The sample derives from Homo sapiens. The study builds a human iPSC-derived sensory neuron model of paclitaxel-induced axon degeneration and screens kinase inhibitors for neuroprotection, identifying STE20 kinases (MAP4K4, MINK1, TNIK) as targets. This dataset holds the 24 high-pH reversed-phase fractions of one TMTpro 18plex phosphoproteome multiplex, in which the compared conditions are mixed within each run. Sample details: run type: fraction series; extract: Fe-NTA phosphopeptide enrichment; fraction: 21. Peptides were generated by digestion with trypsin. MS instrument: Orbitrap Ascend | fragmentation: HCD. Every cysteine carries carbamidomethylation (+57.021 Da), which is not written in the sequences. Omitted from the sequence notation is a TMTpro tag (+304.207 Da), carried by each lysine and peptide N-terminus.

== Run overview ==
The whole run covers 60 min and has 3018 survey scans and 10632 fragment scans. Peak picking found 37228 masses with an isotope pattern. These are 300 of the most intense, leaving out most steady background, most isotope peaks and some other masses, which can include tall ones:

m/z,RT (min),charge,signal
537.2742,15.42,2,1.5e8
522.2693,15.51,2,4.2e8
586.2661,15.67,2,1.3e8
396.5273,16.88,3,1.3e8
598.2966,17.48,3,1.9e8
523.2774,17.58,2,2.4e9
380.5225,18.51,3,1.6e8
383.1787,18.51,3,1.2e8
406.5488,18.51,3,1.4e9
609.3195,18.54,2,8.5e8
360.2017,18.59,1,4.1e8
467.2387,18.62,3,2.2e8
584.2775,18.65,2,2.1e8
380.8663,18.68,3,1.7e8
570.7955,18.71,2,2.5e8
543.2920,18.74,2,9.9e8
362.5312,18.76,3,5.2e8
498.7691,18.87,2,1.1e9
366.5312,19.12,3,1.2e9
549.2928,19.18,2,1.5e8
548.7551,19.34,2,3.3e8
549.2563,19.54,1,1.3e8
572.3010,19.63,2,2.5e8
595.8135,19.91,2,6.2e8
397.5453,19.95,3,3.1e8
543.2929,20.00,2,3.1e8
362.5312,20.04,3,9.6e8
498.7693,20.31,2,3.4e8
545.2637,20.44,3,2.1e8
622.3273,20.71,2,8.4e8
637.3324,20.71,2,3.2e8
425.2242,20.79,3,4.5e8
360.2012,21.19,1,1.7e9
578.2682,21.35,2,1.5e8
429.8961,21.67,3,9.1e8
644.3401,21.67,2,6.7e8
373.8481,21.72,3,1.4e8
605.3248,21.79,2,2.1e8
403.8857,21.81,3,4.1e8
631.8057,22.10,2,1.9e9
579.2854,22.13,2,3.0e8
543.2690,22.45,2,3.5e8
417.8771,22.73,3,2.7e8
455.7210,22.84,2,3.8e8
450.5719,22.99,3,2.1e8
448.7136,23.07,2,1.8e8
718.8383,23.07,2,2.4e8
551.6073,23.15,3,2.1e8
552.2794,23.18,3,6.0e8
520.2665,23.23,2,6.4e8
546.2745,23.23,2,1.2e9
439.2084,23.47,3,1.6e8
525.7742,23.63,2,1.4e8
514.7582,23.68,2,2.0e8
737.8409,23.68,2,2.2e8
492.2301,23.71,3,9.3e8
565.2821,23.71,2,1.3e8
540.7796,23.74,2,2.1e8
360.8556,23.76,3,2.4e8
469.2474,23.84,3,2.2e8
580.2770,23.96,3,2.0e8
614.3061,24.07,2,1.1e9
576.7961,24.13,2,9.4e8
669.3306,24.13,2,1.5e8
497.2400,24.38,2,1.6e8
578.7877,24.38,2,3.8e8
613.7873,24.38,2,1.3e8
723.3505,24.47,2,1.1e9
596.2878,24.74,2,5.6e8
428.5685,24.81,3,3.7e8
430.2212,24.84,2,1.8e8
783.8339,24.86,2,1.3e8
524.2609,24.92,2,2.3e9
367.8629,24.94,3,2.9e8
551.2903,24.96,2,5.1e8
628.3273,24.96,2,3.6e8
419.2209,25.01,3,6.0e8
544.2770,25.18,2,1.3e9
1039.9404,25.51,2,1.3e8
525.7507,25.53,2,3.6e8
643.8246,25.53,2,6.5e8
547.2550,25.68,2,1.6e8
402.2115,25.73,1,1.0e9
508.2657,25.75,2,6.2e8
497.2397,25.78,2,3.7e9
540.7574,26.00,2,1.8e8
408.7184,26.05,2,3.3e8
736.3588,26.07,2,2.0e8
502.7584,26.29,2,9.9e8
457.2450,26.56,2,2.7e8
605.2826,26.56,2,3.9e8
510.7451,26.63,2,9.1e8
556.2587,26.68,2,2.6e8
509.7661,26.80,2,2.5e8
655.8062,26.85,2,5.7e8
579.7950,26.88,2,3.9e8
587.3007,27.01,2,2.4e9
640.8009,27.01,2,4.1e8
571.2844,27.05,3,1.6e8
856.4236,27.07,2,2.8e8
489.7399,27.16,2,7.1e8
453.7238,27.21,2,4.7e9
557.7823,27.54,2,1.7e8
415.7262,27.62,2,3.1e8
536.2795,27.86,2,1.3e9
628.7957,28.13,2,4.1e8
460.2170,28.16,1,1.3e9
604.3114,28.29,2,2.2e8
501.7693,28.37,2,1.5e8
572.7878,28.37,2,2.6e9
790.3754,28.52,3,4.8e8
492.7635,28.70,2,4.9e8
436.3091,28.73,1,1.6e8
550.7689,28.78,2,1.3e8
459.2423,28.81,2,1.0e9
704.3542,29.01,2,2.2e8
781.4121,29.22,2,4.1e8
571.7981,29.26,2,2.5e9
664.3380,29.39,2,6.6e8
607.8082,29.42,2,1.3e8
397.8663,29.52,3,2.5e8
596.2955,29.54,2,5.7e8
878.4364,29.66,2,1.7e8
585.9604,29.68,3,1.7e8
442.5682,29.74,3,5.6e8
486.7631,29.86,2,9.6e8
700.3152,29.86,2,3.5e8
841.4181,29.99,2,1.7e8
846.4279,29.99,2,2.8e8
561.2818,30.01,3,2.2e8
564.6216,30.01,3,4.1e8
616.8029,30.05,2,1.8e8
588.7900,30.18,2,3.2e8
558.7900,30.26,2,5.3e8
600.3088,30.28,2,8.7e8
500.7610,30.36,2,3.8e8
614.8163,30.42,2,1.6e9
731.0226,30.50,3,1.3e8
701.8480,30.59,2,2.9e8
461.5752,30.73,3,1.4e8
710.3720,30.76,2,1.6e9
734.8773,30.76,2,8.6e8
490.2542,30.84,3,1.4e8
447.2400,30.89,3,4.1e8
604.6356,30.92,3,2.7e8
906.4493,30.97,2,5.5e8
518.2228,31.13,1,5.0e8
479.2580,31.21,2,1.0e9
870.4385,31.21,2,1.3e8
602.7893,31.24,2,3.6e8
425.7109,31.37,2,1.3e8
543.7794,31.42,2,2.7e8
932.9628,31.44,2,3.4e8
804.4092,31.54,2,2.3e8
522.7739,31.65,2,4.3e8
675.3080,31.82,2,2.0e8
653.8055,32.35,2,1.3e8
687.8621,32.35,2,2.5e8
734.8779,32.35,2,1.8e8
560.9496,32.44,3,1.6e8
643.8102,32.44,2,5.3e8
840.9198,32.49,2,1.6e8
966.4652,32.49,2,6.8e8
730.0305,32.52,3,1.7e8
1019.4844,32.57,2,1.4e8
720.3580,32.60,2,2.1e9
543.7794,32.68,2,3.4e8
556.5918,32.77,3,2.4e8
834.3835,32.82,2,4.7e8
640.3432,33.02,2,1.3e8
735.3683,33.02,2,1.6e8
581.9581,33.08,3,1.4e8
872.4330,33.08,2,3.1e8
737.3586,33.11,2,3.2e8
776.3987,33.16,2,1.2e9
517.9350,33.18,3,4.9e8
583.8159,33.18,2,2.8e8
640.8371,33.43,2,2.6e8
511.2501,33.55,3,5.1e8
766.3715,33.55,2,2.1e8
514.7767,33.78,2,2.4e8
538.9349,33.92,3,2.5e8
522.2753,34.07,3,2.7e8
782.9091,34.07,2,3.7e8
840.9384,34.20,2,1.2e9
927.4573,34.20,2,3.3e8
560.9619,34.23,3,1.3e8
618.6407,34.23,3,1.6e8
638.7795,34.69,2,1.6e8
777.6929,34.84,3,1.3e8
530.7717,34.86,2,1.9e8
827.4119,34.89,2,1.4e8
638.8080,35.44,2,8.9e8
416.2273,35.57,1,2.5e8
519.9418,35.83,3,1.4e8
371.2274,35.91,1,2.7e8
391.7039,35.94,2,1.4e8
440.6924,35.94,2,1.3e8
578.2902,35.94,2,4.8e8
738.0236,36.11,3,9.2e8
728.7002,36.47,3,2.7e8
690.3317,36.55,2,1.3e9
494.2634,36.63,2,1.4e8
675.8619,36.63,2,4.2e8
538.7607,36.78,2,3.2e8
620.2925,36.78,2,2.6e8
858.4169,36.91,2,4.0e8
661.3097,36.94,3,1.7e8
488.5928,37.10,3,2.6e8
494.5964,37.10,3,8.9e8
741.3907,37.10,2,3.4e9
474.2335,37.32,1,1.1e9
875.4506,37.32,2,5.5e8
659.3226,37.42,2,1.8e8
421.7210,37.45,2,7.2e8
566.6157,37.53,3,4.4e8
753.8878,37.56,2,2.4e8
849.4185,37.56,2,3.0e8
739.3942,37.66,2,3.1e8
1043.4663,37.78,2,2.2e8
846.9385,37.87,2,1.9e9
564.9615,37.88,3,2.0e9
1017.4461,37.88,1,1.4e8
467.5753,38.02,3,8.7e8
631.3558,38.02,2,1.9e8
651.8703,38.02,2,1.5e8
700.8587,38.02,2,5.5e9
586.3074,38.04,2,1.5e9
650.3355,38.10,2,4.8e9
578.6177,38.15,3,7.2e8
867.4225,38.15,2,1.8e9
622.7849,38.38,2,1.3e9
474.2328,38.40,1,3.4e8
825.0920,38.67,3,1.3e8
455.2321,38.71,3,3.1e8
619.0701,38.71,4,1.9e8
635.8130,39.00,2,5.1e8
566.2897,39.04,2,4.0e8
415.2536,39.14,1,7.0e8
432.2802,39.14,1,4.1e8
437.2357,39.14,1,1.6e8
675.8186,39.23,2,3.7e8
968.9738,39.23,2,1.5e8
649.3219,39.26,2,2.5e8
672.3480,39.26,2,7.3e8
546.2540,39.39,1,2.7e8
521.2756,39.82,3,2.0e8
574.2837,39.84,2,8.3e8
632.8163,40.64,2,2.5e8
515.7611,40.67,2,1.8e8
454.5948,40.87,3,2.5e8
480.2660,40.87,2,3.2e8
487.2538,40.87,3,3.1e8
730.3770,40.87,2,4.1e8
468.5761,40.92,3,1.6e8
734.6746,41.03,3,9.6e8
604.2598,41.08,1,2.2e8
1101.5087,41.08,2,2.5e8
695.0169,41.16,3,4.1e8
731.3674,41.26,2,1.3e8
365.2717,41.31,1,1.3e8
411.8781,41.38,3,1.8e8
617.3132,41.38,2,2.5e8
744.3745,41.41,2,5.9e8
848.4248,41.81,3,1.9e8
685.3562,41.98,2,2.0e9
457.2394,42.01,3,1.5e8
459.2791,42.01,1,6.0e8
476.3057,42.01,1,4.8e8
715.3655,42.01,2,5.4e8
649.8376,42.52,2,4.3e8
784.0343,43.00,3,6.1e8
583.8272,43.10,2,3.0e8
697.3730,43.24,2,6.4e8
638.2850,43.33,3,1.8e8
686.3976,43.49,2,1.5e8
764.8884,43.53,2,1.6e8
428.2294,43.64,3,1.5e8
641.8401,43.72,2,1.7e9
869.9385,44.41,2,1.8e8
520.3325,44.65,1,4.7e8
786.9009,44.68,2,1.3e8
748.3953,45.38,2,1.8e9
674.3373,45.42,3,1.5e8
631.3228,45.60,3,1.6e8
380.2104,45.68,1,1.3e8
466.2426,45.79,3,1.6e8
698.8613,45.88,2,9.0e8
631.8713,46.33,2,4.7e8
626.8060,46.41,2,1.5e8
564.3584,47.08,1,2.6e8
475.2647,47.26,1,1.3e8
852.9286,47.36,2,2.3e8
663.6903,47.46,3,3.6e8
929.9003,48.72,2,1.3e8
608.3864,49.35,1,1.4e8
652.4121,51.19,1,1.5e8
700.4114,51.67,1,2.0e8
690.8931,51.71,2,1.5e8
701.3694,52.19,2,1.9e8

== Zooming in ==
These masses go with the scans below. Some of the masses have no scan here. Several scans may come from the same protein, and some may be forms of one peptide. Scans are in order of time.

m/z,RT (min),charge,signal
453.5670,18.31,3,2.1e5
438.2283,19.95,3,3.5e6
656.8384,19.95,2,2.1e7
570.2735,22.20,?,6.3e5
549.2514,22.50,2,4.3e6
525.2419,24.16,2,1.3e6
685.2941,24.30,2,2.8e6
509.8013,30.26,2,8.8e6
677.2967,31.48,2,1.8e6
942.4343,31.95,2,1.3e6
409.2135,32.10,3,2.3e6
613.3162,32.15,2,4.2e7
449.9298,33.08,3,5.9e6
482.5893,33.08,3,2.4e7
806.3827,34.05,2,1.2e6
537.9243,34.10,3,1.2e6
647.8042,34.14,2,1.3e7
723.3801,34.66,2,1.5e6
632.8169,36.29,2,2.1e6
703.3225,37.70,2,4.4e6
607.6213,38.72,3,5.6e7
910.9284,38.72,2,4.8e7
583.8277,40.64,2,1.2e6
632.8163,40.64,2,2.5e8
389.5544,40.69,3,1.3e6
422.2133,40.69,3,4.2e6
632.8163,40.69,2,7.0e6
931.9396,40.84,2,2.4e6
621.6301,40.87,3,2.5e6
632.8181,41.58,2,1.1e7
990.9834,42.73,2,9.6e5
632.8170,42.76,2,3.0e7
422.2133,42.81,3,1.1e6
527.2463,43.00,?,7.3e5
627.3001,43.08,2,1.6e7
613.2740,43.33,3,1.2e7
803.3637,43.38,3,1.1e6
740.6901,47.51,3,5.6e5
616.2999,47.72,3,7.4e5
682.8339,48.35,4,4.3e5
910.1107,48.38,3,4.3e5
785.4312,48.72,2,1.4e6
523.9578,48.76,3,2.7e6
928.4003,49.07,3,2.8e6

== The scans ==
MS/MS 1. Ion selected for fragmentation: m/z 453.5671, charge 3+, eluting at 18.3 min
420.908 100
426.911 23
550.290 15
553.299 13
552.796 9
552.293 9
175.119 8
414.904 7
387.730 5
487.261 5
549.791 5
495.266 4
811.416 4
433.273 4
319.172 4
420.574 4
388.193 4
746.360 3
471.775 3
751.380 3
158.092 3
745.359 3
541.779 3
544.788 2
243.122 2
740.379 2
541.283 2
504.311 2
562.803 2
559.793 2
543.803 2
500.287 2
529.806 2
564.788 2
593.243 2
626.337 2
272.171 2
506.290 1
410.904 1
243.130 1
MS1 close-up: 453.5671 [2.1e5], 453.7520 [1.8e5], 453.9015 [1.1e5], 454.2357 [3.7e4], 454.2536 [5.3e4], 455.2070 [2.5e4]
Best hit: QANRVS(+79.97)GSR
Certainty: very strong
Peak labels: y1 = 175.119, y3 = 319.172, b1 = 433.273, b2 = 504.311, b4²⁺ = 387.730, y1-NH3 = 158.092, y4-H3PO4 = 388.193, y5-H3PO4 = 487.261, b6-H3PO4²⁺ = 471.775, b7-H3PO4²⁺ = 500.287, b8-H3PO4²⁺ = 543.803, precursor-H3PO4³⁺ = 420.908

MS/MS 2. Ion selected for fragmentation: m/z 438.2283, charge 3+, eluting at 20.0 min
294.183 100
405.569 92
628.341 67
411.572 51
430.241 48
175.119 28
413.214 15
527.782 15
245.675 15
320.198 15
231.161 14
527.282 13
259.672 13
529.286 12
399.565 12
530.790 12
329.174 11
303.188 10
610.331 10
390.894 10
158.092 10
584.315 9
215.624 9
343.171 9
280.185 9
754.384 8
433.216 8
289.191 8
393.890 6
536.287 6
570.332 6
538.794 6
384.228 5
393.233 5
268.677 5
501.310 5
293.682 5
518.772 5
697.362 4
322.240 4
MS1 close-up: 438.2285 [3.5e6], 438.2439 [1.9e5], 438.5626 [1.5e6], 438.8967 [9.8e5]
Best hit: RGS(+79.97)PTPGTR
Certainty: very strong
Peak labels: y1 = 175.119, y4 = 430.241, y4²⁺ = 215.624, y6 = 628.341, b1²⁺ = 231.161, b2²⁺ = 259.672, b3²⁺ = 343.171, y1-NH3 = 158.092, y4-NH3 = 413.214, y6-H2O = 610.331, y7-H3PO4 = 697.362, y8-H3PO4 = 754.384, b2-NH3 = 501.310, b3-H3PO4²⁺ = 294.183, b5-H3PO4²⁺ = 393.233, b5-H2O²⁺ = 433.216, precursor-H3PO4³⁺ = 405.569

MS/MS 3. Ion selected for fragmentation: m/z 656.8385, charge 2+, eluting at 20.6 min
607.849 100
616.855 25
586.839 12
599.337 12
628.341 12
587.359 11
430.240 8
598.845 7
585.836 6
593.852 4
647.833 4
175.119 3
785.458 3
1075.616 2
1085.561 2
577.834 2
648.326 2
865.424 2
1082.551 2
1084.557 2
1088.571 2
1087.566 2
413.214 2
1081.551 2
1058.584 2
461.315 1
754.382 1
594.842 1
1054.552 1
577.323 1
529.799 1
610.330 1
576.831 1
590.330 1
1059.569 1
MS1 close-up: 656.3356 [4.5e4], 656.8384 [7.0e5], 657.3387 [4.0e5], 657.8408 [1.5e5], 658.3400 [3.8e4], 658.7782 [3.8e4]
Same neutral mass as scan 2, in a different charge state. The peaks in common include that scan's y1, y4 and y6.
Best hit: RGS(+79.97)PTPGTR
Certainty: very strong
Peak labels: y1 = 175.119, y4 = 430.240, y6 = 628.341, b1 = 461.315, y4-NH3 = 413.214, y6-H2O = 610.330, y8-H3PO4 = 754.382, b3-H3PO4 = 587.359, b5-H3PO4 = 785.458, b5-H2O = 865.424, precursor-H3PO4²⁺ = 607.849, precursor-H2O²⁺ = 647.833, precursor-NH3²⁺ = 648.326

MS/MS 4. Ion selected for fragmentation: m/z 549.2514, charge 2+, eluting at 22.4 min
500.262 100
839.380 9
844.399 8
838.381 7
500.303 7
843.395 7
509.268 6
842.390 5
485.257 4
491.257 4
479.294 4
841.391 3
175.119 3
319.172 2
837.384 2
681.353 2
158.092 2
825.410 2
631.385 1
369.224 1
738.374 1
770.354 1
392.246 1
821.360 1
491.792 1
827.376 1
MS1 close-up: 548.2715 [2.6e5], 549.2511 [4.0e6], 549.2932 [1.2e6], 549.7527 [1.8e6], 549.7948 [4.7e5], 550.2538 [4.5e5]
Best hit: SYGS(+79.97)GSR
Certainty: strong
Peak labels: y1 = 175.119, y3 = 319.172, b1 = 392.246, y1-NH3 = 158.092, b4-H3PO4 = 681.353, b5-H3PO4 = 738.374, b6-H3PO4 = 825.410, precursor-H3PO4²⁺ = 500.262

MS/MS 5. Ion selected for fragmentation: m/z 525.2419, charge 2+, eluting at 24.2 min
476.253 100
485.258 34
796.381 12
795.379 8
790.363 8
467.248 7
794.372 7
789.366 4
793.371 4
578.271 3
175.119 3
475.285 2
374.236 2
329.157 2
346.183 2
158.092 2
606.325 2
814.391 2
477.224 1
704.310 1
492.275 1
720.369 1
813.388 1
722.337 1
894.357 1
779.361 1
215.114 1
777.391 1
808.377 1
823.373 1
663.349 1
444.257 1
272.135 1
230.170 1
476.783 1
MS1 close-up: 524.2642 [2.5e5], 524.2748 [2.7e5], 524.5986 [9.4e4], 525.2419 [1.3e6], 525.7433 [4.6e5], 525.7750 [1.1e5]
Best hit: S(+79.97)TMGGGR
Certainty: very strong
Peak labels: y1 = 175.119, y4 = 346.183, y5 = 477.224, y6 = 578.271, y1-NH3 = 158.092, y2-NH3 = 215.114, y3-NH3 = 272.135, y4-NH3 = 329.157, b2-H3PO4 = 475.285, b3-H3PO4 = 606.325, b4-H3PO4 = 663.349, b5-H3PO4 = 720.369, b6-H3PO4 = 777.391, precursor-H3PO4²⁺ = 476.253

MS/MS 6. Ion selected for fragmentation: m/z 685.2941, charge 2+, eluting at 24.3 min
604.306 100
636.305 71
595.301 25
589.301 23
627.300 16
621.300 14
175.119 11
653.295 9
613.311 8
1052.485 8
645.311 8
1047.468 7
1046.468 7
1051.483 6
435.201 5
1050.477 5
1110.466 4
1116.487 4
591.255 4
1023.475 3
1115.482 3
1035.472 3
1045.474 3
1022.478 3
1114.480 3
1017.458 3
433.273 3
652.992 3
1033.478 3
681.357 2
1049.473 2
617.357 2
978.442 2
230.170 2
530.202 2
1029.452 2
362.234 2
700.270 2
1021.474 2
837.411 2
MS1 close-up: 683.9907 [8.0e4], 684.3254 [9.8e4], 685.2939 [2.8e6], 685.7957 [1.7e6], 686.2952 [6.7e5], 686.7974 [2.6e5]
Best hit: GAM(+15.99)TSS(+79.97)MER
Certainty: weak
Competing matches: GAM(+15.99)TS(+79.97)SMER [weak]
Peak labels for the leading candidate: y1 = 175.119, y3 = 435.201, b1 = 362.234, b2 = 433.273, b4 = 681.357, y5-H3PO4 = 591.255, b4-CH4SO = 617.357, b6-H3PO4 = 837.411, precursor-H3PO4²⁺ = 636.305, precursor-CH4SO²⁺ = 653.295

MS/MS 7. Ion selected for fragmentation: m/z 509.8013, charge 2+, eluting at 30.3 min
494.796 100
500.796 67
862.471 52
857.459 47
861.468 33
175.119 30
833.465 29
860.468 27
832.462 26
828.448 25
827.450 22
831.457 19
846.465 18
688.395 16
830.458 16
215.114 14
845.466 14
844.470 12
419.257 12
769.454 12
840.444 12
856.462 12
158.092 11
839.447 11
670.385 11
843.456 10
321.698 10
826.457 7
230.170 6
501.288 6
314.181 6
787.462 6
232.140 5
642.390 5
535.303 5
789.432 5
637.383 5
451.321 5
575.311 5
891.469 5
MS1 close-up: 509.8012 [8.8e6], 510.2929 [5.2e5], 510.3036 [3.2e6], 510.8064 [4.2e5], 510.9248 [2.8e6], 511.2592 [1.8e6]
Best hit: NSS(-18.01)IVGR
Certainty: weak
Competing matches: NS(-18.01)SIVGR [weak]
Peak labels for the leading candidate: y1 = 175.119, y2 = 232.140, b1 = 419.257, b3 = 575.311, b4 = 688.395, b5 = 787.462, y1-NH3 = 158.092, y2-NH3 = 215.114, y3-NH3 = 314.181, b4-H2O = 670.385, b5-H2O = 769.454, b6-NH3 = 827.450, precursor-H2O²⁺ = 500.796, precursor-NH3²⁺ = 501.288

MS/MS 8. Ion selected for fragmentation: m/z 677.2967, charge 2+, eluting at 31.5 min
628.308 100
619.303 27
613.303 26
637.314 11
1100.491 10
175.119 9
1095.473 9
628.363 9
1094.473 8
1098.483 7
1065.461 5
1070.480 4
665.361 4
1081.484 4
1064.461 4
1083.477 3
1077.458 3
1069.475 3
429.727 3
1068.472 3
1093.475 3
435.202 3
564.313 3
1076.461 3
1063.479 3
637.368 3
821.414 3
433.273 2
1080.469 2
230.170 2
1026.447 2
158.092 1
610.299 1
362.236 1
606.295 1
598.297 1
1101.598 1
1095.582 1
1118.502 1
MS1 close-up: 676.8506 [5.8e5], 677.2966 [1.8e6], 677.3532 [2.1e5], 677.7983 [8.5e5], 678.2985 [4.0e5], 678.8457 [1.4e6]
Best hit: GAMTS(+79.97)SMER
Certainty: weak
Competing matches: GAMTSS(+79.97)MER [weak]
Peak labels for the leading candidate: y1 = 175.119, y3 = 435.202, b1 = 362.236, b2 = 433.273, b3 = 564.313, b4 = 665.361, y1-NH3 = 158.092, b6-H3PO4 = 821.414, a4 = 637.368, precursor-H3PO4²⁺ = 628.308

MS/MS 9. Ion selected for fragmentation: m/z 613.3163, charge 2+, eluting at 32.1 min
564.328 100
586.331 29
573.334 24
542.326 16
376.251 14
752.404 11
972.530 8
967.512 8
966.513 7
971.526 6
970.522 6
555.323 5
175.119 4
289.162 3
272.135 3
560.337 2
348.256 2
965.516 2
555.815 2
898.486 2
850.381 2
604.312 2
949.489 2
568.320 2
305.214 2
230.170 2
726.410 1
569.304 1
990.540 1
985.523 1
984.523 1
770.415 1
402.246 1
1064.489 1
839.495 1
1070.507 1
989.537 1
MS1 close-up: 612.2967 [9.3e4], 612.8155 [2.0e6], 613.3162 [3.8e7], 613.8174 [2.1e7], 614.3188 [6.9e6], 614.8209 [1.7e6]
Best hit: APS(+79.97)PSINR
Certainty: very strong
Peak labels: y1 = 175.119, y2 = 289.162, y3 = 402.246, y5 = 586.331, y7 = 850.381, b1 = 376.251, y2-NH3 = 272.135, y5-H2O = 568.320, y5-NH3 = 569.304, y7-H3PO4 = 752.404, b3-H3PO4 = 542.326, b5-H3PO4 = 726.410, b6-H3PO4 = 839.495, a1 = 348.256, precursor-H3PO4²⁺ = 564.328, precursor-H2O²⁺ = 604.312, intact tag = 305.214

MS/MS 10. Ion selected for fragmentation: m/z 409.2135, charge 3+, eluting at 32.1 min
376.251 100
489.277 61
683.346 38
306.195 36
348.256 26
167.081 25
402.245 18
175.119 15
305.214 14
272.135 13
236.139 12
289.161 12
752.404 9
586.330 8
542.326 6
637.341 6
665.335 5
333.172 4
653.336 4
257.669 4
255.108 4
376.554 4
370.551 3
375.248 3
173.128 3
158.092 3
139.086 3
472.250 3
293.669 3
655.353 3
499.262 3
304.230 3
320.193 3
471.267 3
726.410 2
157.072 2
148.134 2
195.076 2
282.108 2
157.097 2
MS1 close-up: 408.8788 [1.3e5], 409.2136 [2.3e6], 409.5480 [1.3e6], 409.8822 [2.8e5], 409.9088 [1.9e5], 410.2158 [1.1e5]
Same neutral mass as scan 9, in a different charge state and at about the same time. The peaks in common include that scan's b1, y1, y2, y3 and y5.
Best hit: APS(+79.97)PSINR
Certainty: very strong
Peak labels: y1 = 175.119, y2 = 289.161, y3 = 402.245, y4 = 489.277, y5 = 586.330, y5²⁺ = 293.669, b1 = 376.251, y1-NH3 = 158.092, y2-NH3 = 272.135, y4-H2O = 471.267, y4-NH3 = 472.250, y4-H2O²⁺ = 236.139, y6-H3PO4 = 655.353, y7-H3PO4 = 752.404, b3-H3PO4 = 542.326, b5-H3PO4 = 726.410, a1 = 348.256, precursor-H3PO4³⁺ = 376.554, intact tag = 305.214

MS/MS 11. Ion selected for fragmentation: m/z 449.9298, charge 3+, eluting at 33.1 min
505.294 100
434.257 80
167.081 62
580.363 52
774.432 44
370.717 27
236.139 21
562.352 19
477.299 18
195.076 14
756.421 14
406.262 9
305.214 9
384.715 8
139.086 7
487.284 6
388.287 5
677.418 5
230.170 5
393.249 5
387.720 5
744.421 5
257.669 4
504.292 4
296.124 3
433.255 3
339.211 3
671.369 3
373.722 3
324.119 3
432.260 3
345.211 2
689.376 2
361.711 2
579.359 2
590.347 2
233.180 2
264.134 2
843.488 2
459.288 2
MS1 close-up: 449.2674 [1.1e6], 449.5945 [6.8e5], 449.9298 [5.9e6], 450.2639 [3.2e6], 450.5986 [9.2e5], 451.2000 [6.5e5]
Best hit: EAPS(-18.01)PEK
Certainty: strong
Peak labels: y2 = 580.363, y3 = 677.418, y3²⁺ = 339.211, y4²⁺ = 373.722, y5 = 843.488, b1 = 434.257, b2 = 505.294, b4 = 671.369, y2-H2O = 562.352, b2-H2O = 487.284, a1 = 406.262, a2 = 477.299, internal PS(-18.01)-CO = 139.086, internal PS(-18.01) = 167.081, internal PS(-18.01)P = 264.134, internal S(-18.01)PE = 296.124, intact tag = 305.214

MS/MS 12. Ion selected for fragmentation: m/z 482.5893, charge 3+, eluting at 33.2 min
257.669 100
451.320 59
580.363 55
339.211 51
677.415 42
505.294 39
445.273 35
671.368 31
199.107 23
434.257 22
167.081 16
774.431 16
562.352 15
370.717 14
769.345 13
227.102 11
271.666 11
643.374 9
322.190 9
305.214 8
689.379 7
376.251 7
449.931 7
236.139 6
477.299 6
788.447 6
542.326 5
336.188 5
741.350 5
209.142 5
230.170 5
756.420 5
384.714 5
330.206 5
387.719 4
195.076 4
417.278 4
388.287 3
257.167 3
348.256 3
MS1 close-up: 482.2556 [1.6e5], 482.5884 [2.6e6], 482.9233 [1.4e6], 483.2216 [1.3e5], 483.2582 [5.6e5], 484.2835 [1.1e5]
Best hit: AS(+79.97)PEPEK
Certainty: strong
Peak labels: y1 = 451.320, y2 = 580.363, y3 = 677.415, y3²⁺ = 339.211, b1 = 376.251, b4 = 769.345, y2-H2O = 562.352, y3-H2O²⁺ = 330.206, y4-H2O = 788.447, b2-H3PO4 = 445.273, b3-H3PO4 = 542.326, b4-H3PO4 = 671.368, a1 = 348.256, a4 = 741.350, precursor-H3PO4³⁺ = 449.931, internal PE-CO = 199.107, internal PE = 227.102, intact tag = 305.214

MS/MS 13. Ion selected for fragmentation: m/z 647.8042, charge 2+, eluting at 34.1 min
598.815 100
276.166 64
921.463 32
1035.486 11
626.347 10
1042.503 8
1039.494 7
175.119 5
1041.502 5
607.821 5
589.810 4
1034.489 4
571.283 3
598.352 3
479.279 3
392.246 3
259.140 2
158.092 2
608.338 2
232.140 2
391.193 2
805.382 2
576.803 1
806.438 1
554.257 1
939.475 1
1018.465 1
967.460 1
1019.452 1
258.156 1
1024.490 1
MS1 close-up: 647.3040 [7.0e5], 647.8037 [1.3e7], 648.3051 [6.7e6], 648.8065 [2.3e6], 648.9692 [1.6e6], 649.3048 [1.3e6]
Best hit: SSFPT(+79.97)DTR
Certainty: very strong
Peak labels: y1 = 175.119, y2 = 276.166, y3 = 391.193, b1 = 392.246, b2 = 479.279, b3 = 626.347, y1-NH3 = 158.092, y2-H2O = 258.156, y2-NH3 = 259.140, y5-H3PO4 = 571.283, y7-H3PO4 = 805.382, b3-H2O = 608.338, b5-H3PO4 = 806.438, b6-H3PO4 = 921.463, a3 = 598.352, precursor-H3PO4²⁺ = 598.815

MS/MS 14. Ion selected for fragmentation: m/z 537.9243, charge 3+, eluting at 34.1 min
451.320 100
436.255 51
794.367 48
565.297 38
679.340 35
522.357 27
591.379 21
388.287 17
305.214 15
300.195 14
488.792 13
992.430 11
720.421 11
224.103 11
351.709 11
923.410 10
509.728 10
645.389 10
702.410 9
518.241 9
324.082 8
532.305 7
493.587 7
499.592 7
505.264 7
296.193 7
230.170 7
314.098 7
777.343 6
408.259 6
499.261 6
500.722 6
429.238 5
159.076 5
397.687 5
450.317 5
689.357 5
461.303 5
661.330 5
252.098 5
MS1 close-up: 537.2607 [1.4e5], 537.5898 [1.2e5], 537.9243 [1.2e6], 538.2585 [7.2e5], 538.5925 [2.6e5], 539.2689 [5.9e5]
Best hit: MENDES(+79.97)AK
Certainty: very strong
Peak labels: y1 = 451.320, y2 = 522.357, y3 = 689.357, b1 = 436.255, b2 = 565.297, b3 = 679.340, b4 = 794.367, b5 = 923.410, y3-H3PO4 = 591.379, y3-H3PO4²⁺ = 296.193, y4-H3PO4 = 720.421, b3-H2O = 661.330, b4-NH3 = 777.343, b6-H3PO4 = 992.430, a1 = 408.259, precursor-H3PO4³⁺ = 505.264, intact tag = 305.214

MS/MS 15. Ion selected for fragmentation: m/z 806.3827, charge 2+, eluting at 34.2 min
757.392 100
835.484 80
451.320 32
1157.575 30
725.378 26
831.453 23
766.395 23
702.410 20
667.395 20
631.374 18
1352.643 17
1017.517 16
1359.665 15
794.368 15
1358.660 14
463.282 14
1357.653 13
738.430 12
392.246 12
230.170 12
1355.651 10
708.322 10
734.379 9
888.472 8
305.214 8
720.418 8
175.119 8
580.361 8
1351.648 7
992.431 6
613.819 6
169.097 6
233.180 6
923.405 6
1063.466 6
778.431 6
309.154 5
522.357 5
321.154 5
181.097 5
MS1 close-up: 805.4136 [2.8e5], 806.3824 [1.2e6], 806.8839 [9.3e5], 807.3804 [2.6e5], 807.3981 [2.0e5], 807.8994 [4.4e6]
Same neutral mass as scan 14, in a different charge state and at about the same time. Shared peaks include that scan's b4, b5, y1 and y2.
Best hit: MENDES(+79.97)AK
Certainty: very strong
Peak labels: y1 = 451.320, y2 = 522.357, b4 = 794.368, b5 = 923.405, y4-H3PO4 = 720.418, b6-H3PO4 = 992.431, b7-H3PO4 = 1063.466, precursor-H3PO4²⁺ = 757.392, intact tag = 305.214

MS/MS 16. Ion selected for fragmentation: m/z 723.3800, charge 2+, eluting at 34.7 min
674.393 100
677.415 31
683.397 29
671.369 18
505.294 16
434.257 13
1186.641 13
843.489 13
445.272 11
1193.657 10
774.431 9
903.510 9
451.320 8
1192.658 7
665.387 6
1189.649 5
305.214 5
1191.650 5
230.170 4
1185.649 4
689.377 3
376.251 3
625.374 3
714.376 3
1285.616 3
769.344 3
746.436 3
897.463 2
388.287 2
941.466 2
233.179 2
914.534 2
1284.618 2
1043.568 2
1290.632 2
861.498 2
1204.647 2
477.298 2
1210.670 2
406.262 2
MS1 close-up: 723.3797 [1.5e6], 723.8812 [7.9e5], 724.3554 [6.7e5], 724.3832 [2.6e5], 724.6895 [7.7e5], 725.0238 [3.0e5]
Compared with scan 11, the neutral mass is about 97.98 Da heavier. Shared peaks include that scan's b1, b2 and y3. Shifted by that mass: that scan's b4 to 769.344, y5 to 941.466.
Best hit: EAPS(+79.97)PEK
Certainty: very strong
Peak labels: y1 = 451.320, y3 = 677.415, y5 = 941.466, b1 = 434.257, b2 = 505.294, b4 = 769.344, y4-H3PO4 = 746.436, y5-H3PO4 = 843.489, y6-H3PO4 = 914.534, b4-H3PO4 = 671.369, b6-H3PO4 = 897.463, a1 = 406.262, a2 = 477.298, precursor-H3PO4²⁺ = 674.393, precursor-H2O²⁺ = 714.376, intact tag = 305.214

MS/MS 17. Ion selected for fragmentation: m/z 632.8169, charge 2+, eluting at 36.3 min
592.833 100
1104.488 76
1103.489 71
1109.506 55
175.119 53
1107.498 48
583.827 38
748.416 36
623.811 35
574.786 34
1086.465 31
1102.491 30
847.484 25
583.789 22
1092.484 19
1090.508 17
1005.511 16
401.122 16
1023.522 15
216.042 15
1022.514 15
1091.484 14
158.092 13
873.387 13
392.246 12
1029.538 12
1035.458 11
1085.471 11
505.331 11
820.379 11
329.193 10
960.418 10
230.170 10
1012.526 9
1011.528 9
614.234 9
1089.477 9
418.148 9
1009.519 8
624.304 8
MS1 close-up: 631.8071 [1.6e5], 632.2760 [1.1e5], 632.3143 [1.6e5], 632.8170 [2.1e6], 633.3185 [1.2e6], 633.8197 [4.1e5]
Best hit: SLENVY(+79.97)R
Certainty: very strong
Peak labels: y1 = 175.119, y2 = 418.148, y6 = 873.387, b1 = 392.246, b2 = 505.331, b4 = 748.416, b5 = 847.484, b6 = 1090.508, y1-NH3 = 158.092, y2-NH3 = 401.122, y4-NH3 = 614.234, precursor-H3PO4²⁺ = 583.827, precursor-H2O²⁺ = 623.811, precursor-NH3²⁺ = 624.304, imm. Y(ph) = 216.042

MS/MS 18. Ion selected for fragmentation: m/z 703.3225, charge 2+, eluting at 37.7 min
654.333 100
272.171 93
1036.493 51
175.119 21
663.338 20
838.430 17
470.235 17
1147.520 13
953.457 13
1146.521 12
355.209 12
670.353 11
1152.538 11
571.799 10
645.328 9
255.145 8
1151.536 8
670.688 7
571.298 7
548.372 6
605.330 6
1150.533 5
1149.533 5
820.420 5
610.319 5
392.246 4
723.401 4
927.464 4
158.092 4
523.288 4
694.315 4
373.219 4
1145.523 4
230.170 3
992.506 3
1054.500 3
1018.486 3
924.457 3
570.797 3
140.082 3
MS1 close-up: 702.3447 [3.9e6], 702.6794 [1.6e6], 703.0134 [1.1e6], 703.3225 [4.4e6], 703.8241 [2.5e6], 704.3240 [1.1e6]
Best hit: SMSIDDT(+79.97)PR
Certainty: very strong
Peak labels: y1 = 175.119, y2 = 272.171, b1 = 392.246, b2 = 523.288, b3 = 610.319, b4 = 723.401, b5 = 838.430, b6 = 953.457, y1-NH3 = 158.092, y2-NH3 = 255.145, y3-H3PO4 = 355.209, y4-H3PO4 = 470.235, b5-H2O = 820.420, b7-H3PO4 = 1036.493, precursor-H3PO4²⁺ = 654.333, precursor-H2O²⁺ = 694.315

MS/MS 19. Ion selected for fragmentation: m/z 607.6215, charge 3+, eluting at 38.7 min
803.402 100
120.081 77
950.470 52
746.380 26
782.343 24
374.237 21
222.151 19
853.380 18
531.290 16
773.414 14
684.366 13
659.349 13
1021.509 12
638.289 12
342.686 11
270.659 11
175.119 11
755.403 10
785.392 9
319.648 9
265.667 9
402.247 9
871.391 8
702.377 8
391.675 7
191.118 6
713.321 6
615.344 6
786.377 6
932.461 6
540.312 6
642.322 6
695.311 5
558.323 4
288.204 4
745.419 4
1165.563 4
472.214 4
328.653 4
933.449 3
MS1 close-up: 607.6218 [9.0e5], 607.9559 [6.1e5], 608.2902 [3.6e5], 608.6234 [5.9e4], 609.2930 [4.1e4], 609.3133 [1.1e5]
Best hit: S(+79.97)PSGSAFGSQENLR
Certainty: very strong
Peak labels: y1 = 175.119, y2 = 288.204, y3 = 402.247, y4 = 531.290, y5 = 659.349, y6 = 746.380, y7 = 803.402, y8 = 950.470, y9 = 1021.509, y11 = 1165.563, b1 = 472.214, b4 = 713.321, b6 = 871.391, y5-NH3 = 642.322, y7-H2O = 785.392, y7-NH3 = 786.377, y8-H2O = 932.461, y8-NH3 = 933.449, b3-H3PO4 = 558.323, b3-H2O = 638.289, b4-H3PO4 = 615.344, b4-H2O = 695.311, b5-H3PO4 = 702.377, b5-H2O = 782.343, b6-H3PO4 = 773.414, b6-H2O = 853.380, imm. F = 120.081

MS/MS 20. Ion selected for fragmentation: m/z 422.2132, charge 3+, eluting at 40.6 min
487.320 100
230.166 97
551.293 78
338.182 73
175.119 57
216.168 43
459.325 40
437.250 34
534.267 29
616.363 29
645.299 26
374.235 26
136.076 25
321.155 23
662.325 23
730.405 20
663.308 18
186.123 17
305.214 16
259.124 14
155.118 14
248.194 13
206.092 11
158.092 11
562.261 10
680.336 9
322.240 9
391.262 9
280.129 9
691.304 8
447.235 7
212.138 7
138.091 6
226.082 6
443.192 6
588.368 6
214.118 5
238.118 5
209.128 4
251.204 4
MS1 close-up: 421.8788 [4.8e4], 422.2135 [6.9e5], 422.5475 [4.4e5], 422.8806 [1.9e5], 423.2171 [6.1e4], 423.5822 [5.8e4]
Best hit: S(+79.97)LENVYR
Certainty: very strong
Peak labels: y1 = 175.119, y2 = 338.182, y3 = 437.250, y4 = 551.293, y5 = 680.336, y1-NH3 = 158.092, y2-NH3 = 321.155, y4-NH3 = 534.267, y5-H2O = 662.325, y5-NH3 = 663.308, b2-H3PO4 = 487.320, b3-H3PO4 = 616.363, b4-H3PO4 = 730.405, internal NV-CO = 186.123, internal NV = 214.118, imm. Y = 136.076, intact tag = 305.214

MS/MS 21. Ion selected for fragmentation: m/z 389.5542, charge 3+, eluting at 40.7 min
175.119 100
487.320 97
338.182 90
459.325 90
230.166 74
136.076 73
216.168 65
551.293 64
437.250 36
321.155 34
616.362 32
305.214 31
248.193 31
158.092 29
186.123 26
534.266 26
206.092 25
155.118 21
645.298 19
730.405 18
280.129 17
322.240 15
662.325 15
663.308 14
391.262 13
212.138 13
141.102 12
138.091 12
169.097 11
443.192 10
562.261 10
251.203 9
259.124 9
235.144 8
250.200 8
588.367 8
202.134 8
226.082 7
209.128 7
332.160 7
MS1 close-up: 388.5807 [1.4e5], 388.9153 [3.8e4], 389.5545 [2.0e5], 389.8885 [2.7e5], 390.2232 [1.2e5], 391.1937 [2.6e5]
Relative to scan 20, this peptide measures about 97.98 Da lighter. Shared peaks include scan 20's y1, y2, y3 and y4.
Best hit: S(-18.01)LENVYR
Certainty: strong
Peak labels: y1 = 175.119, y2 = 338.182, y3 = 437.250, y4 = 551.293, b2 = 487.320, b3 = 616.362, b4 = 730.405, y1-NH3 = 158.092, y2-NH3 = 321.155, y4-NH3 = 534.266, y5-H2O = 662.325, y5-NH3 = 663.308, y5-NH3²⁺ = 332.160, a2 = 459.325, a3 = 588.367, imm. Y = 136.076, intact tag = 305.214

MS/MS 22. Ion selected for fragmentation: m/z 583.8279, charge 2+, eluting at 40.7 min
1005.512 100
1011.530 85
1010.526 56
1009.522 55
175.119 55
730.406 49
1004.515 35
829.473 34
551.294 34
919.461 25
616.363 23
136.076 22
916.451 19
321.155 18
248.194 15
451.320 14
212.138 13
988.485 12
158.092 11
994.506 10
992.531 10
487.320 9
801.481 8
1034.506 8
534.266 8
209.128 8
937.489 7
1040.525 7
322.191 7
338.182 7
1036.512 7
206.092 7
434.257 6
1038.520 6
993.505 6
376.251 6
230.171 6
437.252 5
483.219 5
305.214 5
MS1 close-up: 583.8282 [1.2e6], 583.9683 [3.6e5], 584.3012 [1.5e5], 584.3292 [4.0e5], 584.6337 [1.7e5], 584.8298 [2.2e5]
The same neutral mass as scan 21, in a different charge state and at about the same time. Shared peaks include that scan's b2, b3, b4, y1, y2, y3 and y4.
Best hit: S(-18.01)LENVYR
Certainty: strong
Peak labels: y1 = 175.119, y2 = 338.182, y3 = 437.252, y4 = 551.294, b2 = 487.320, b3 = 616.363, b4 = 730.406, b5 = 829.473, b6 = 992.531, y1-NH3 = 158.092, y2-NH3 = 321.155, y4-NH3 = 534.266, a5 = 801.481, imm. Y = 136.076, intact tag = 305.214

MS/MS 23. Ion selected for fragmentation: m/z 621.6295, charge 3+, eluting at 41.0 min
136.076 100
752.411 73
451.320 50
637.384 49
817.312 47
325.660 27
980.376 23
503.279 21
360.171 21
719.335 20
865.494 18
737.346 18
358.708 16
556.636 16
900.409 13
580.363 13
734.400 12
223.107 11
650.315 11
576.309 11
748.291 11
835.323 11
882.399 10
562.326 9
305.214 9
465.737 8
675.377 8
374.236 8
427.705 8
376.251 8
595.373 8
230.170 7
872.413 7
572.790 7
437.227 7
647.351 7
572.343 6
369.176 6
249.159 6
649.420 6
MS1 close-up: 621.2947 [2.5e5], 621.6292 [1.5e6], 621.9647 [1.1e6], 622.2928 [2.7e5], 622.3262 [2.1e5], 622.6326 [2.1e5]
Best hit: S(+79.97)EM(+15.99)SYIDGEK
Certainty: very strong
Peak labels: y1 = 451.320, y2 = 580.363, y3 = 637.384, y4 = 752.411, y5 = 865.494, b3 = 748.291, b4 = 835.323, y4-H2O = 734.400, b2-H3PO4 = 503.279, b3-H3PO4 = 650.315, b4-H3PO4 = 737.346, b4-H2O = 817.312, b5-H3PO4 = 900.409, b5-H2O = 980.376, imm. Y = 136.076, intact tag = 305.214

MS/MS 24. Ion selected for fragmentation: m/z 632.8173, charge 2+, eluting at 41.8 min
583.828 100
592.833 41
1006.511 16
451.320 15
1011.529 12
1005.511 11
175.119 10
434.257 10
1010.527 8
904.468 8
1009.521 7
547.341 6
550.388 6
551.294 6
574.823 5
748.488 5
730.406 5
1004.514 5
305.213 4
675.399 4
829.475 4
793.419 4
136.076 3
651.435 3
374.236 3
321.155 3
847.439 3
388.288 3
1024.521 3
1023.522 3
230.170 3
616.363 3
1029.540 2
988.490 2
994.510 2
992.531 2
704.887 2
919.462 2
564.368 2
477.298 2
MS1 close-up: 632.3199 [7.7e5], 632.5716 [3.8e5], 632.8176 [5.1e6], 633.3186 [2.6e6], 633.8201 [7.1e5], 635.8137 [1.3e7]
Best hit: S(+79.97)LENVYR
Certainty: very strong
Peak labels: y1 = 175.119, y4 = 551.294, y6 = 793.419, y2-NH3 = 321.155, b3-H3PO4 = 616.363, b4-H3PO4 = 730.406, b5-H3PO4 = 829.475, b6-H3PO4 = 992.531, precursor-H3PO4²⁺ = 583.828, imm. Y = 136.076, intact tag = 305.213

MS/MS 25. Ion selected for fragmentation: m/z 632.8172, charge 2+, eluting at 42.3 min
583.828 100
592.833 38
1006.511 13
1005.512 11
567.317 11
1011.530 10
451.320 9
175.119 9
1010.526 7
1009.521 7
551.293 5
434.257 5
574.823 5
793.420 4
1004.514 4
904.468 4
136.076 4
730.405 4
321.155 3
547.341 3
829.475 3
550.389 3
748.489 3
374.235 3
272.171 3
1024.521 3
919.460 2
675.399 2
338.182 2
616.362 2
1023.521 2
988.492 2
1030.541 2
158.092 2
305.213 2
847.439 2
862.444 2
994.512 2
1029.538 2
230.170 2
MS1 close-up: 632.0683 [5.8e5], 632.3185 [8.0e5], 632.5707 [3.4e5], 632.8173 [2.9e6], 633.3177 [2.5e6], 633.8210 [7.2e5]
Same precursor as scan 24. Shared peaks include that scan's y1, y4 and y6.
Best hit: S(+79.97)LENVYR
Certainty: very strong
Peak labels: y1 = 175.119, y2 = 338.182, y4 = 551.293, y6 = 793.420, y1-NH3 = 158.092, y2-NH3 = 321.155, b3-H3PO4 = 616.362, b4-H3PO4 = 730.405, b5-H3PO4 = 829.475, precursor-H3PO4²⁺ = 583.828, imm. Y = 136.076, intact tag = 305.213

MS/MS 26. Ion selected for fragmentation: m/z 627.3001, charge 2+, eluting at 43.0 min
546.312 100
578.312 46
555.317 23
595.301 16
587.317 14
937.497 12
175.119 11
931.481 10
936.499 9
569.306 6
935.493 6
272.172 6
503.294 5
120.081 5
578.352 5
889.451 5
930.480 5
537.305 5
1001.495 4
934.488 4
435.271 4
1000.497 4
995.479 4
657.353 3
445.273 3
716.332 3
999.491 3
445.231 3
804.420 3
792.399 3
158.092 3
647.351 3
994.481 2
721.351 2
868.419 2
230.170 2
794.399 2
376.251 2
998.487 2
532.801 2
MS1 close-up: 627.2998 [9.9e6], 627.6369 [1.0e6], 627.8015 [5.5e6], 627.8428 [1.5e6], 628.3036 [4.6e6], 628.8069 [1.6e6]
Best hit: AS(+79.97)M(+15.99)EFLR
Certainty: very strong
Peak labels: y1 = 175.119, y3 = 435.271, b1 = 376.251, y1-NH3 = 158.092, y4-H2O = 546.312, y5-CH4SO = 647.351, b2-H3PO4 = 445.273, b4-H3PO4 = 721.351, b5-H3PO4 = 868.419, precursor-H3PO4²⁺ = 578.312, precursor-CH4SO²⁺ = 595.301, imm. F = 120.081

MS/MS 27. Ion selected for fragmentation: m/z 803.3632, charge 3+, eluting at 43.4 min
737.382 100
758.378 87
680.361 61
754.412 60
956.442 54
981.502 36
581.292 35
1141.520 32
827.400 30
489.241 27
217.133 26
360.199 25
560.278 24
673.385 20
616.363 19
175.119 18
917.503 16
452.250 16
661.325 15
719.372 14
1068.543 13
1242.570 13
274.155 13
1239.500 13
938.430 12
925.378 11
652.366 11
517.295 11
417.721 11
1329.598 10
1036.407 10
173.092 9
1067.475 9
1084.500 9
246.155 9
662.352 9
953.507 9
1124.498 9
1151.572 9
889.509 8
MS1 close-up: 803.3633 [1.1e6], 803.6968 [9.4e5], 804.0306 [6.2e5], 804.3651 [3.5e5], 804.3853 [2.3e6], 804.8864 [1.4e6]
Best hit: M(+15.99)EVGPFSTGQES(+79.97)PTAENAR
Certainty: very strong
Peak labels: y1 = 175.119, y2 = 246.155, y3 = 360.199, y4 = 489.241, y5 = 560.278, y6 = 661.325, y7 = 758.378, y8 = 925.378, y11 = 1239.500, b1 = 452.250, b2 = 581.292, b3 = 680.361, b4 = 737.382, b6 = 981.502, b7 = 1068.543, y8-H3PO4 = 827.400, y9-H3PO4 = 956.442, y9-H2O = 1036.407, y10-H3PO4 = 1084.500, y11-H3PO4 = 1141.520, y12-H3PO4 = 1242.570, y13-H3PO4 = 1329.598, b2-CH4SO = 517.295, b3-CH4SO = 616.363, b3-H2O = 662.352, b4-CH4SO = 673.385, b4-H2O = 719.372, b6-CH4SO = 917.503, b8-H2O = 1151.572, a3 = 652.366, a6 = 953.507, internal TA = 173.092

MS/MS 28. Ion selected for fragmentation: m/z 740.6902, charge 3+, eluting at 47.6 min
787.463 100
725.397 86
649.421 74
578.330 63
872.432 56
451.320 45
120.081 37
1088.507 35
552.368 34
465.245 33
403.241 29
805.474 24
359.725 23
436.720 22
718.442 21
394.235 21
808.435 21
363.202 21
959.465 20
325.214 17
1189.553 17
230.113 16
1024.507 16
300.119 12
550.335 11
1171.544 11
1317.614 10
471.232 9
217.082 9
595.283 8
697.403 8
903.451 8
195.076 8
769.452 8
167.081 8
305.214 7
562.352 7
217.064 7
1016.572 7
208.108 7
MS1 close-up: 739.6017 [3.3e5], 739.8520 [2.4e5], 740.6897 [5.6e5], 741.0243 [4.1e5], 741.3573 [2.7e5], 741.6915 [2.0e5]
Best hit: CIFM(+15.99)SETQSS(+79.97)PTK
Certainty: very strong
Peak labels: y1 = 451.320, y2 = 552.368, y3 = 649.421, y3²⁺ = 325.214, y5 = 903.451, b1 = 465.245, b2 = 578.330, b3 = 725.397, b4 = 872.432, b5 = 959.465, b6 = 1088.507, b7 = 1189.553, b8 = 1317.614, y4-H3PO4 = 718.442, y4-H3PO4²⁺ = 359.725, y5-H3PO4 = 805.474, y5-H3PO4²⁺ = 403.241, b4-CH4SO = 808.435, b6-CH4SO = 1024.507, b7-H2O = 1171.544, a2 = 550.335, a3 = 697.403, internal SE = 217.082, internal TQ = 230.113, imm. F = 120.081, intact tag = 305.214

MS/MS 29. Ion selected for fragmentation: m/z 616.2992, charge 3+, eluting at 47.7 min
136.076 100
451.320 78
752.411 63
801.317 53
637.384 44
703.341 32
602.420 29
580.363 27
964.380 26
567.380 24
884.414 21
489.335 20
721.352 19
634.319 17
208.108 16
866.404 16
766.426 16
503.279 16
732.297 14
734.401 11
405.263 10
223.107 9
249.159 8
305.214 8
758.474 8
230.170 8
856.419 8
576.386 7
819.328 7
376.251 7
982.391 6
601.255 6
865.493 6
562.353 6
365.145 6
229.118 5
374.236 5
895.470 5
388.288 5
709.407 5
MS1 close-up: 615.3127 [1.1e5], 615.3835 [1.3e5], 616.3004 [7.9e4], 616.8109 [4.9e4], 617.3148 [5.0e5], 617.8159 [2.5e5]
Relative to scan 23, the neutral mass is about 15.99 Da lighter. Shared peaks include that scan's y1, y2, y3, y4 and y5. Moved by the same mass: that scan's b3 to 732.297, b4 to 819.328.
Best hit: S(+79.97)EMSYIDGEK
Certainty: very strong
Peak labels: y1 = 451.320, y2 = 580.363, y3 = 637.384, y4 = 752.411, y5 = 865.493, b2 = 601.255, b3 = 732.297, b4 = 819.328, b5 = 982.391, y2-H2O = 562.353, y4-H2O = 734.401, b2-H3PO4 = 503.279, b3-H3PO4 = 634.319, b4-H3PO4 = 721.352, b4-H2O = 801.317, b5-H3PO4 = 884.414, b5-H2O = 964.380, internal ID = 229.118, imm. Y = 136.076, intact tag = 305.214

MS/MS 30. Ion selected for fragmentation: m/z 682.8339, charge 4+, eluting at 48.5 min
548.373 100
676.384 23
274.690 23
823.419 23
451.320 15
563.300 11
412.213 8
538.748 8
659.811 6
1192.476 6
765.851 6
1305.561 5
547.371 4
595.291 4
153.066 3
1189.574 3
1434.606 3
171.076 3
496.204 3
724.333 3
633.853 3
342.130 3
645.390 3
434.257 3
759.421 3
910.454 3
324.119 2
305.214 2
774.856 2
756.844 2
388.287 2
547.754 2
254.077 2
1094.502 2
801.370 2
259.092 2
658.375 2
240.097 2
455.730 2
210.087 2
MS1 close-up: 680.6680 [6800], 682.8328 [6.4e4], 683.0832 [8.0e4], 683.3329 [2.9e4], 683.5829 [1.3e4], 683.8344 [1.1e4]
Best hit: EELM(+15.99)SS(+79.97)DLEETAGSTSIPK
Certainty: very strong
Peak labels: y1 = 451.320, y2 = 548.373, y2²⁺ = 274.690, b1 = 434.257, b2 = 563.300, b3 = 676.384, b4 = 823.419, b5 = 910.454, b7 = 1192.476, b8 = 1305.561, b9 = 1434.606, b3-H2O = 658.375, b4-CH4SO = 759.421, b7-H3PO4 = 1094.502, internal EE = 259.092, intact tag = 305.214

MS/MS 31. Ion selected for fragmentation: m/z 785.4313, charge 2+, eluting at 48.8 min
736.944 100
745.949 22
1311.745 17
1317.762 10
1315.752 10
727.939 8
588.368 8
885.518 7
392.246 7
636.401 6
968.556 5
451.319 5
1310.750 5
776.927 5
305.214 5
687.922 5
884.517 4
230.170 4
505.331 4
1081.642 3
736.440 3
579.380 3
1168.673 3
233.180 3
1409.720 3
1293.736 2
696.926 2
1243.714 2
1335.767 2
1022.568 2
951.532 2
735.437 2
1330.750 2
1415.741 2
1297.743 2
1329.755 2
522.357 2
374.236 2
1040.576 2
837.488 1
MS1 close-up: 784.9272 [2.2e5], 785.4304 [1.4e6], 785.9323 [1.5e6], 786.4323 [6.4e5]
Best hit: SLT(+79.97)FTGGAK
Certainty: very strong
Peak labels: y1 = 451.319, y2 = 522.357, y3 = 579.380, y4 = 636.401, y6 = 884.517, b1 = 392.246, b2 = 505.331, b3-H3PO4 = 588.368, b4-H3PO4 = 735.437, precursor-H3PO4²⁺ = 736.440, intact tag = 305.214

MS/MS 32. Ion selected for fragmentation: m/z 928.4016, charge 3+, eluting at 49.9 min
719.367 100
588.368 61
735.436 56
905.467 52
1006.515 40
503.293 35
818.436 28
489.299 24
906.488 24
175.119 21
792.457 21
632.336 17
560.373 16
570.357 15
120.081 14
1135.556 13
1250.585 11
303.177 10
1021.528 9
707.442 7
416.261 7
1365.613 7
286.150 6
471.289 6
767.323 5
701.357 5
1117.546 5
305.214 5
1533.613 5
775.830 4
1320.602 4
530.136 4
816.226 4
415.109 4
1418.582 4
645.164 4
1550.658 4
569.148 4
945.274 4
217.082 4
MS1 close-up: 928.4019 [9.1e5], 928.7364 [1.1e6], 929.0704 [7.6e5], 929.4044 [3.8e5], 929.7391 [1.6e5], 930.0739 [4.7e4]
Best hit: PSVFGNDS(+79.97)DDDDETSVSESLQR
Certainty: very strong
Peak labels: y1 = 175.119, y2 = 303.177, y3 = 416.261, y4 = 503.293, y5 = 632.336, y6 = 719.367, y7 = 818.436, y8 = 905.467, y9 = 1006.515, y10 = 1135.556, y11 = 1250.585, y12 = 1365.613, b2 = 489.299, b3 = 588.368, b4 = 735.436, b5 = 792.457, b7 = 1021.528, b10 = 1418.582, b11 = 1533.613, y2-NH3 = 286.150, y6-H2O = 701.357, y10-H2O = 1117.546, b2-H2O = 471.289, b3-H2O = 570.357, b10-H3PO4 = 1320.602, b12-H3PO4 = 1550.658, a3 = 560.373, a4 = 707.442, internal SE = 217.082, imm. F = 120.081, intact tag = 305.214

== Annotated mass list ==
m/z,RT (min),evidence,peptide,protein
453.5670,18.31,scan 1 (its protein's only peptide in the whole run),QANRVS(+79.97)GSR,FAM193B (rests on one peptide)
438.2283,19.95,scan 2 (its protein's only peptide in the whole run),RGS(+79.97)PTPGTR,ITPKB (rests on one peptide)
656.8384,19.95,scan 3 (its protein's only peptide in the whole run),RGS(+79.97)PTPGTR,ITPKB (rests on one peptide)
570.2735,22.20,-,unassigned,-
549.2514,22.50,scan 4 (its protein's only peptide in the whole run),SYGS(+79.97)GSR,CPSF6 (rests on one peptide)
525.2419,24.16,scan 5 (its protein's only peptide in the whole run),S(+79.97)TMGGGR,COBL (rests on one peptide)
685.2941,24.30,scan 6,GAM(+15.99)TSS(+79.97)MER (site uncertain),MYEF2
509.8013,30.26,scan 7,NSS(-18.01)IVGR (site uncertain),DOCK7 (or a close relative)
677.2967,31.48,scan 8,GAMTS(+79.97)SMER (site uncertain),MYEF2
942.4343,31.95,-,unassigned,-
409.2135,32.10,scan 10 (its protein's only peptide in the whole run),APS(+79.97)PSINR,RABGEF1 (rests on one peptide)
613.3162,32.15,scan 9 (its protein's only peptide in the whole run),APS(+79.97)PSINR,RABGEF1 (rests on one peptide)
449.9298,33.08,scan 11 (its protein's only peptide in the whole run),EAPS(-18.01)PEK,MYO9B (rests on one peptide)
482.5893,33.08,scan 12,AS(+79.97)PEPEK,ZMYND8
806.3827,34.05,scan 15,MENDES(+79.97)AK,MYEF2
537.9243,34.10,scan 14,MENDES(+79.97)AK,MYEF2
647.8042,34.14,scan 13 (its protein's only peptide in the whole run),SSFPT(+79.97)DTR,HECW2 (rests on one peptide)
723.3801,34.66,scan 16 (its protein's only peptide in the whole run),EAPS(+79.97)PEK,MYO9B (rests on one peptide)
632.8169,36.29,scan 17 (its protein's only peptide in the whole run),SLENVY(+79.97)R,DENND2A (rests on one peptide)
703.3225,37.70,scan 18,SMSIDDT(+79.97)PR,DOCK7
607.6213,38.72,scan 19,S(+79.97)PSGSAFGSQENLR,DOCK7
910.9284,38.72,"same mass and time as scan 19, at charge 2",S(+79.97)PSGSAFGSQENLR,DOCK7
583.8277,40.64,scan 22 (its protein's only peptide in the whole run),S(-18.01)LENVYR,DENND2A (rests on one peptide)
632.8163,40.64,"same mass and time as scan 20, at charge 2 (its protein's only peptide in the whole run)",S(+79.97)LENVYR,DENND2A (rests on one peptide)
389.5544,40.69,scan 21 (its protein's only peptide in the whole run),S(-18.01)LENVYR,DENND2A (rests on one peptide)
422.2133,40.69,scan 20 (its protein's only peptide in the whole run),S(+79.97)LENVYR,DENND2A (rests on one peptide)
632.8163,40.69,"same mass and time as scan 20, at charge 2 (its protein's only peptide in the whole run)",S(+79.97)LENVYR,DENND2A (rests on one peptide)
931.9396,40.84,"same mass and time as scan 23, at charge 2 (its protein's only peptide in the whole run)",S(+79.97)EM(+15.99)SYIDGEK,SORBS1 (rests on one peptide)
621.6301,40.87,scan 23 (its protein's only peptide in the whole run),S(+79.97)EM(+15.99)SYIDGEK,SORBS1 (rests on one peptide)
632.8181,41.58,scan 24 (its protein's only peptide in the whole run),S(+79.97)LENVYR,DENND2A (rests on one peptide)
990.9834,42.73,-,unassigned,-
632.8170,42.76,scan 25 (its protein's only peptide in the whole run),S(+79.97)LENVYR,DENND2A (rests on one peptide)
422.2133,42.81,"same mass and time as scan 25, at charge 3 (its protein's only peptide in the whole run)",S(+79.97)LENVYR,DENND2A (rests on one peptide)
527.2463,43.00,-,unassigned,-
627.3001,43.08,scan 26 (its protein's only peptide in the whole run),AS(+79.97)M(+15.99)EFLR,KCNQ2 (rests on one peptide)
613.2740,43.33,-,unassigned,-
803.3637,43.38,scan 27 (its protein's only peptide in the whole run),M(+15.99)EVGPFSTGQES(+79.97)PTAENAR,LAS1L (rests on one peptide)
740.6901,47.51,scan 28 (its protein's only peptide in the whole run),CIFM(+15.99)SETQSS(+79.97)PTK,PIAS2 (rests on one peptide)
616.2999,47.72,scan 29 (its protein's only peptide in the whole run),S(+79.97)EMSYIDGEK,SORBS1 (rests on one peptide)
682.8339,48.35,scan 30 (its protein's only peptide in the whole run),EELM(+15.99)SS(+79.97)DLEETAGSTSIPK,NOP56 (rests on one peptide)
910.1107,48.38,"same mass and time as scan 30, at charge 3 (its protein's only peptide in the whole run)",EELM(+15.99)SS(+79.97)DLEETAGSTSIPK,NOP56 (rests on one peptide)
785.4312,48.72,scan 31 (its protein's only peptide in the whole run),SLT(+79.97)FTGGAK,RASSF8 (rests on one peptide)
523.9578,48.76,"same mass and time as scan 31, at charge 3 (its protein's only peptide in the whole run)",SLT(+79.97)FTGGAK,RASSF8 (rests on one peptide)
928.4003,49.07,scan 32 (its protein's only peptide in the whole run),PSVFGNDS(+79.97)DDDDETSVSESLQR,NSRP1 (rests on one peptide)

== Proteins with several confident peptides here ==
- Scans 6, 8, 14 and 15: 2 peptides of Myelin expression factor 2 (MYEF2, Q9P2K5). These scans cover residues 54-61 and 407-415 of its 600 residues.
- Scans 7, 18 and 19: 3 peptides of Dedicator of cytokinesis protein 7 (DOCK7, Q96N67). These scans cover residues 180-188, 438-444 and 1430-1443 of its 2140 residues. 1 of the peptides could also come from a close relative.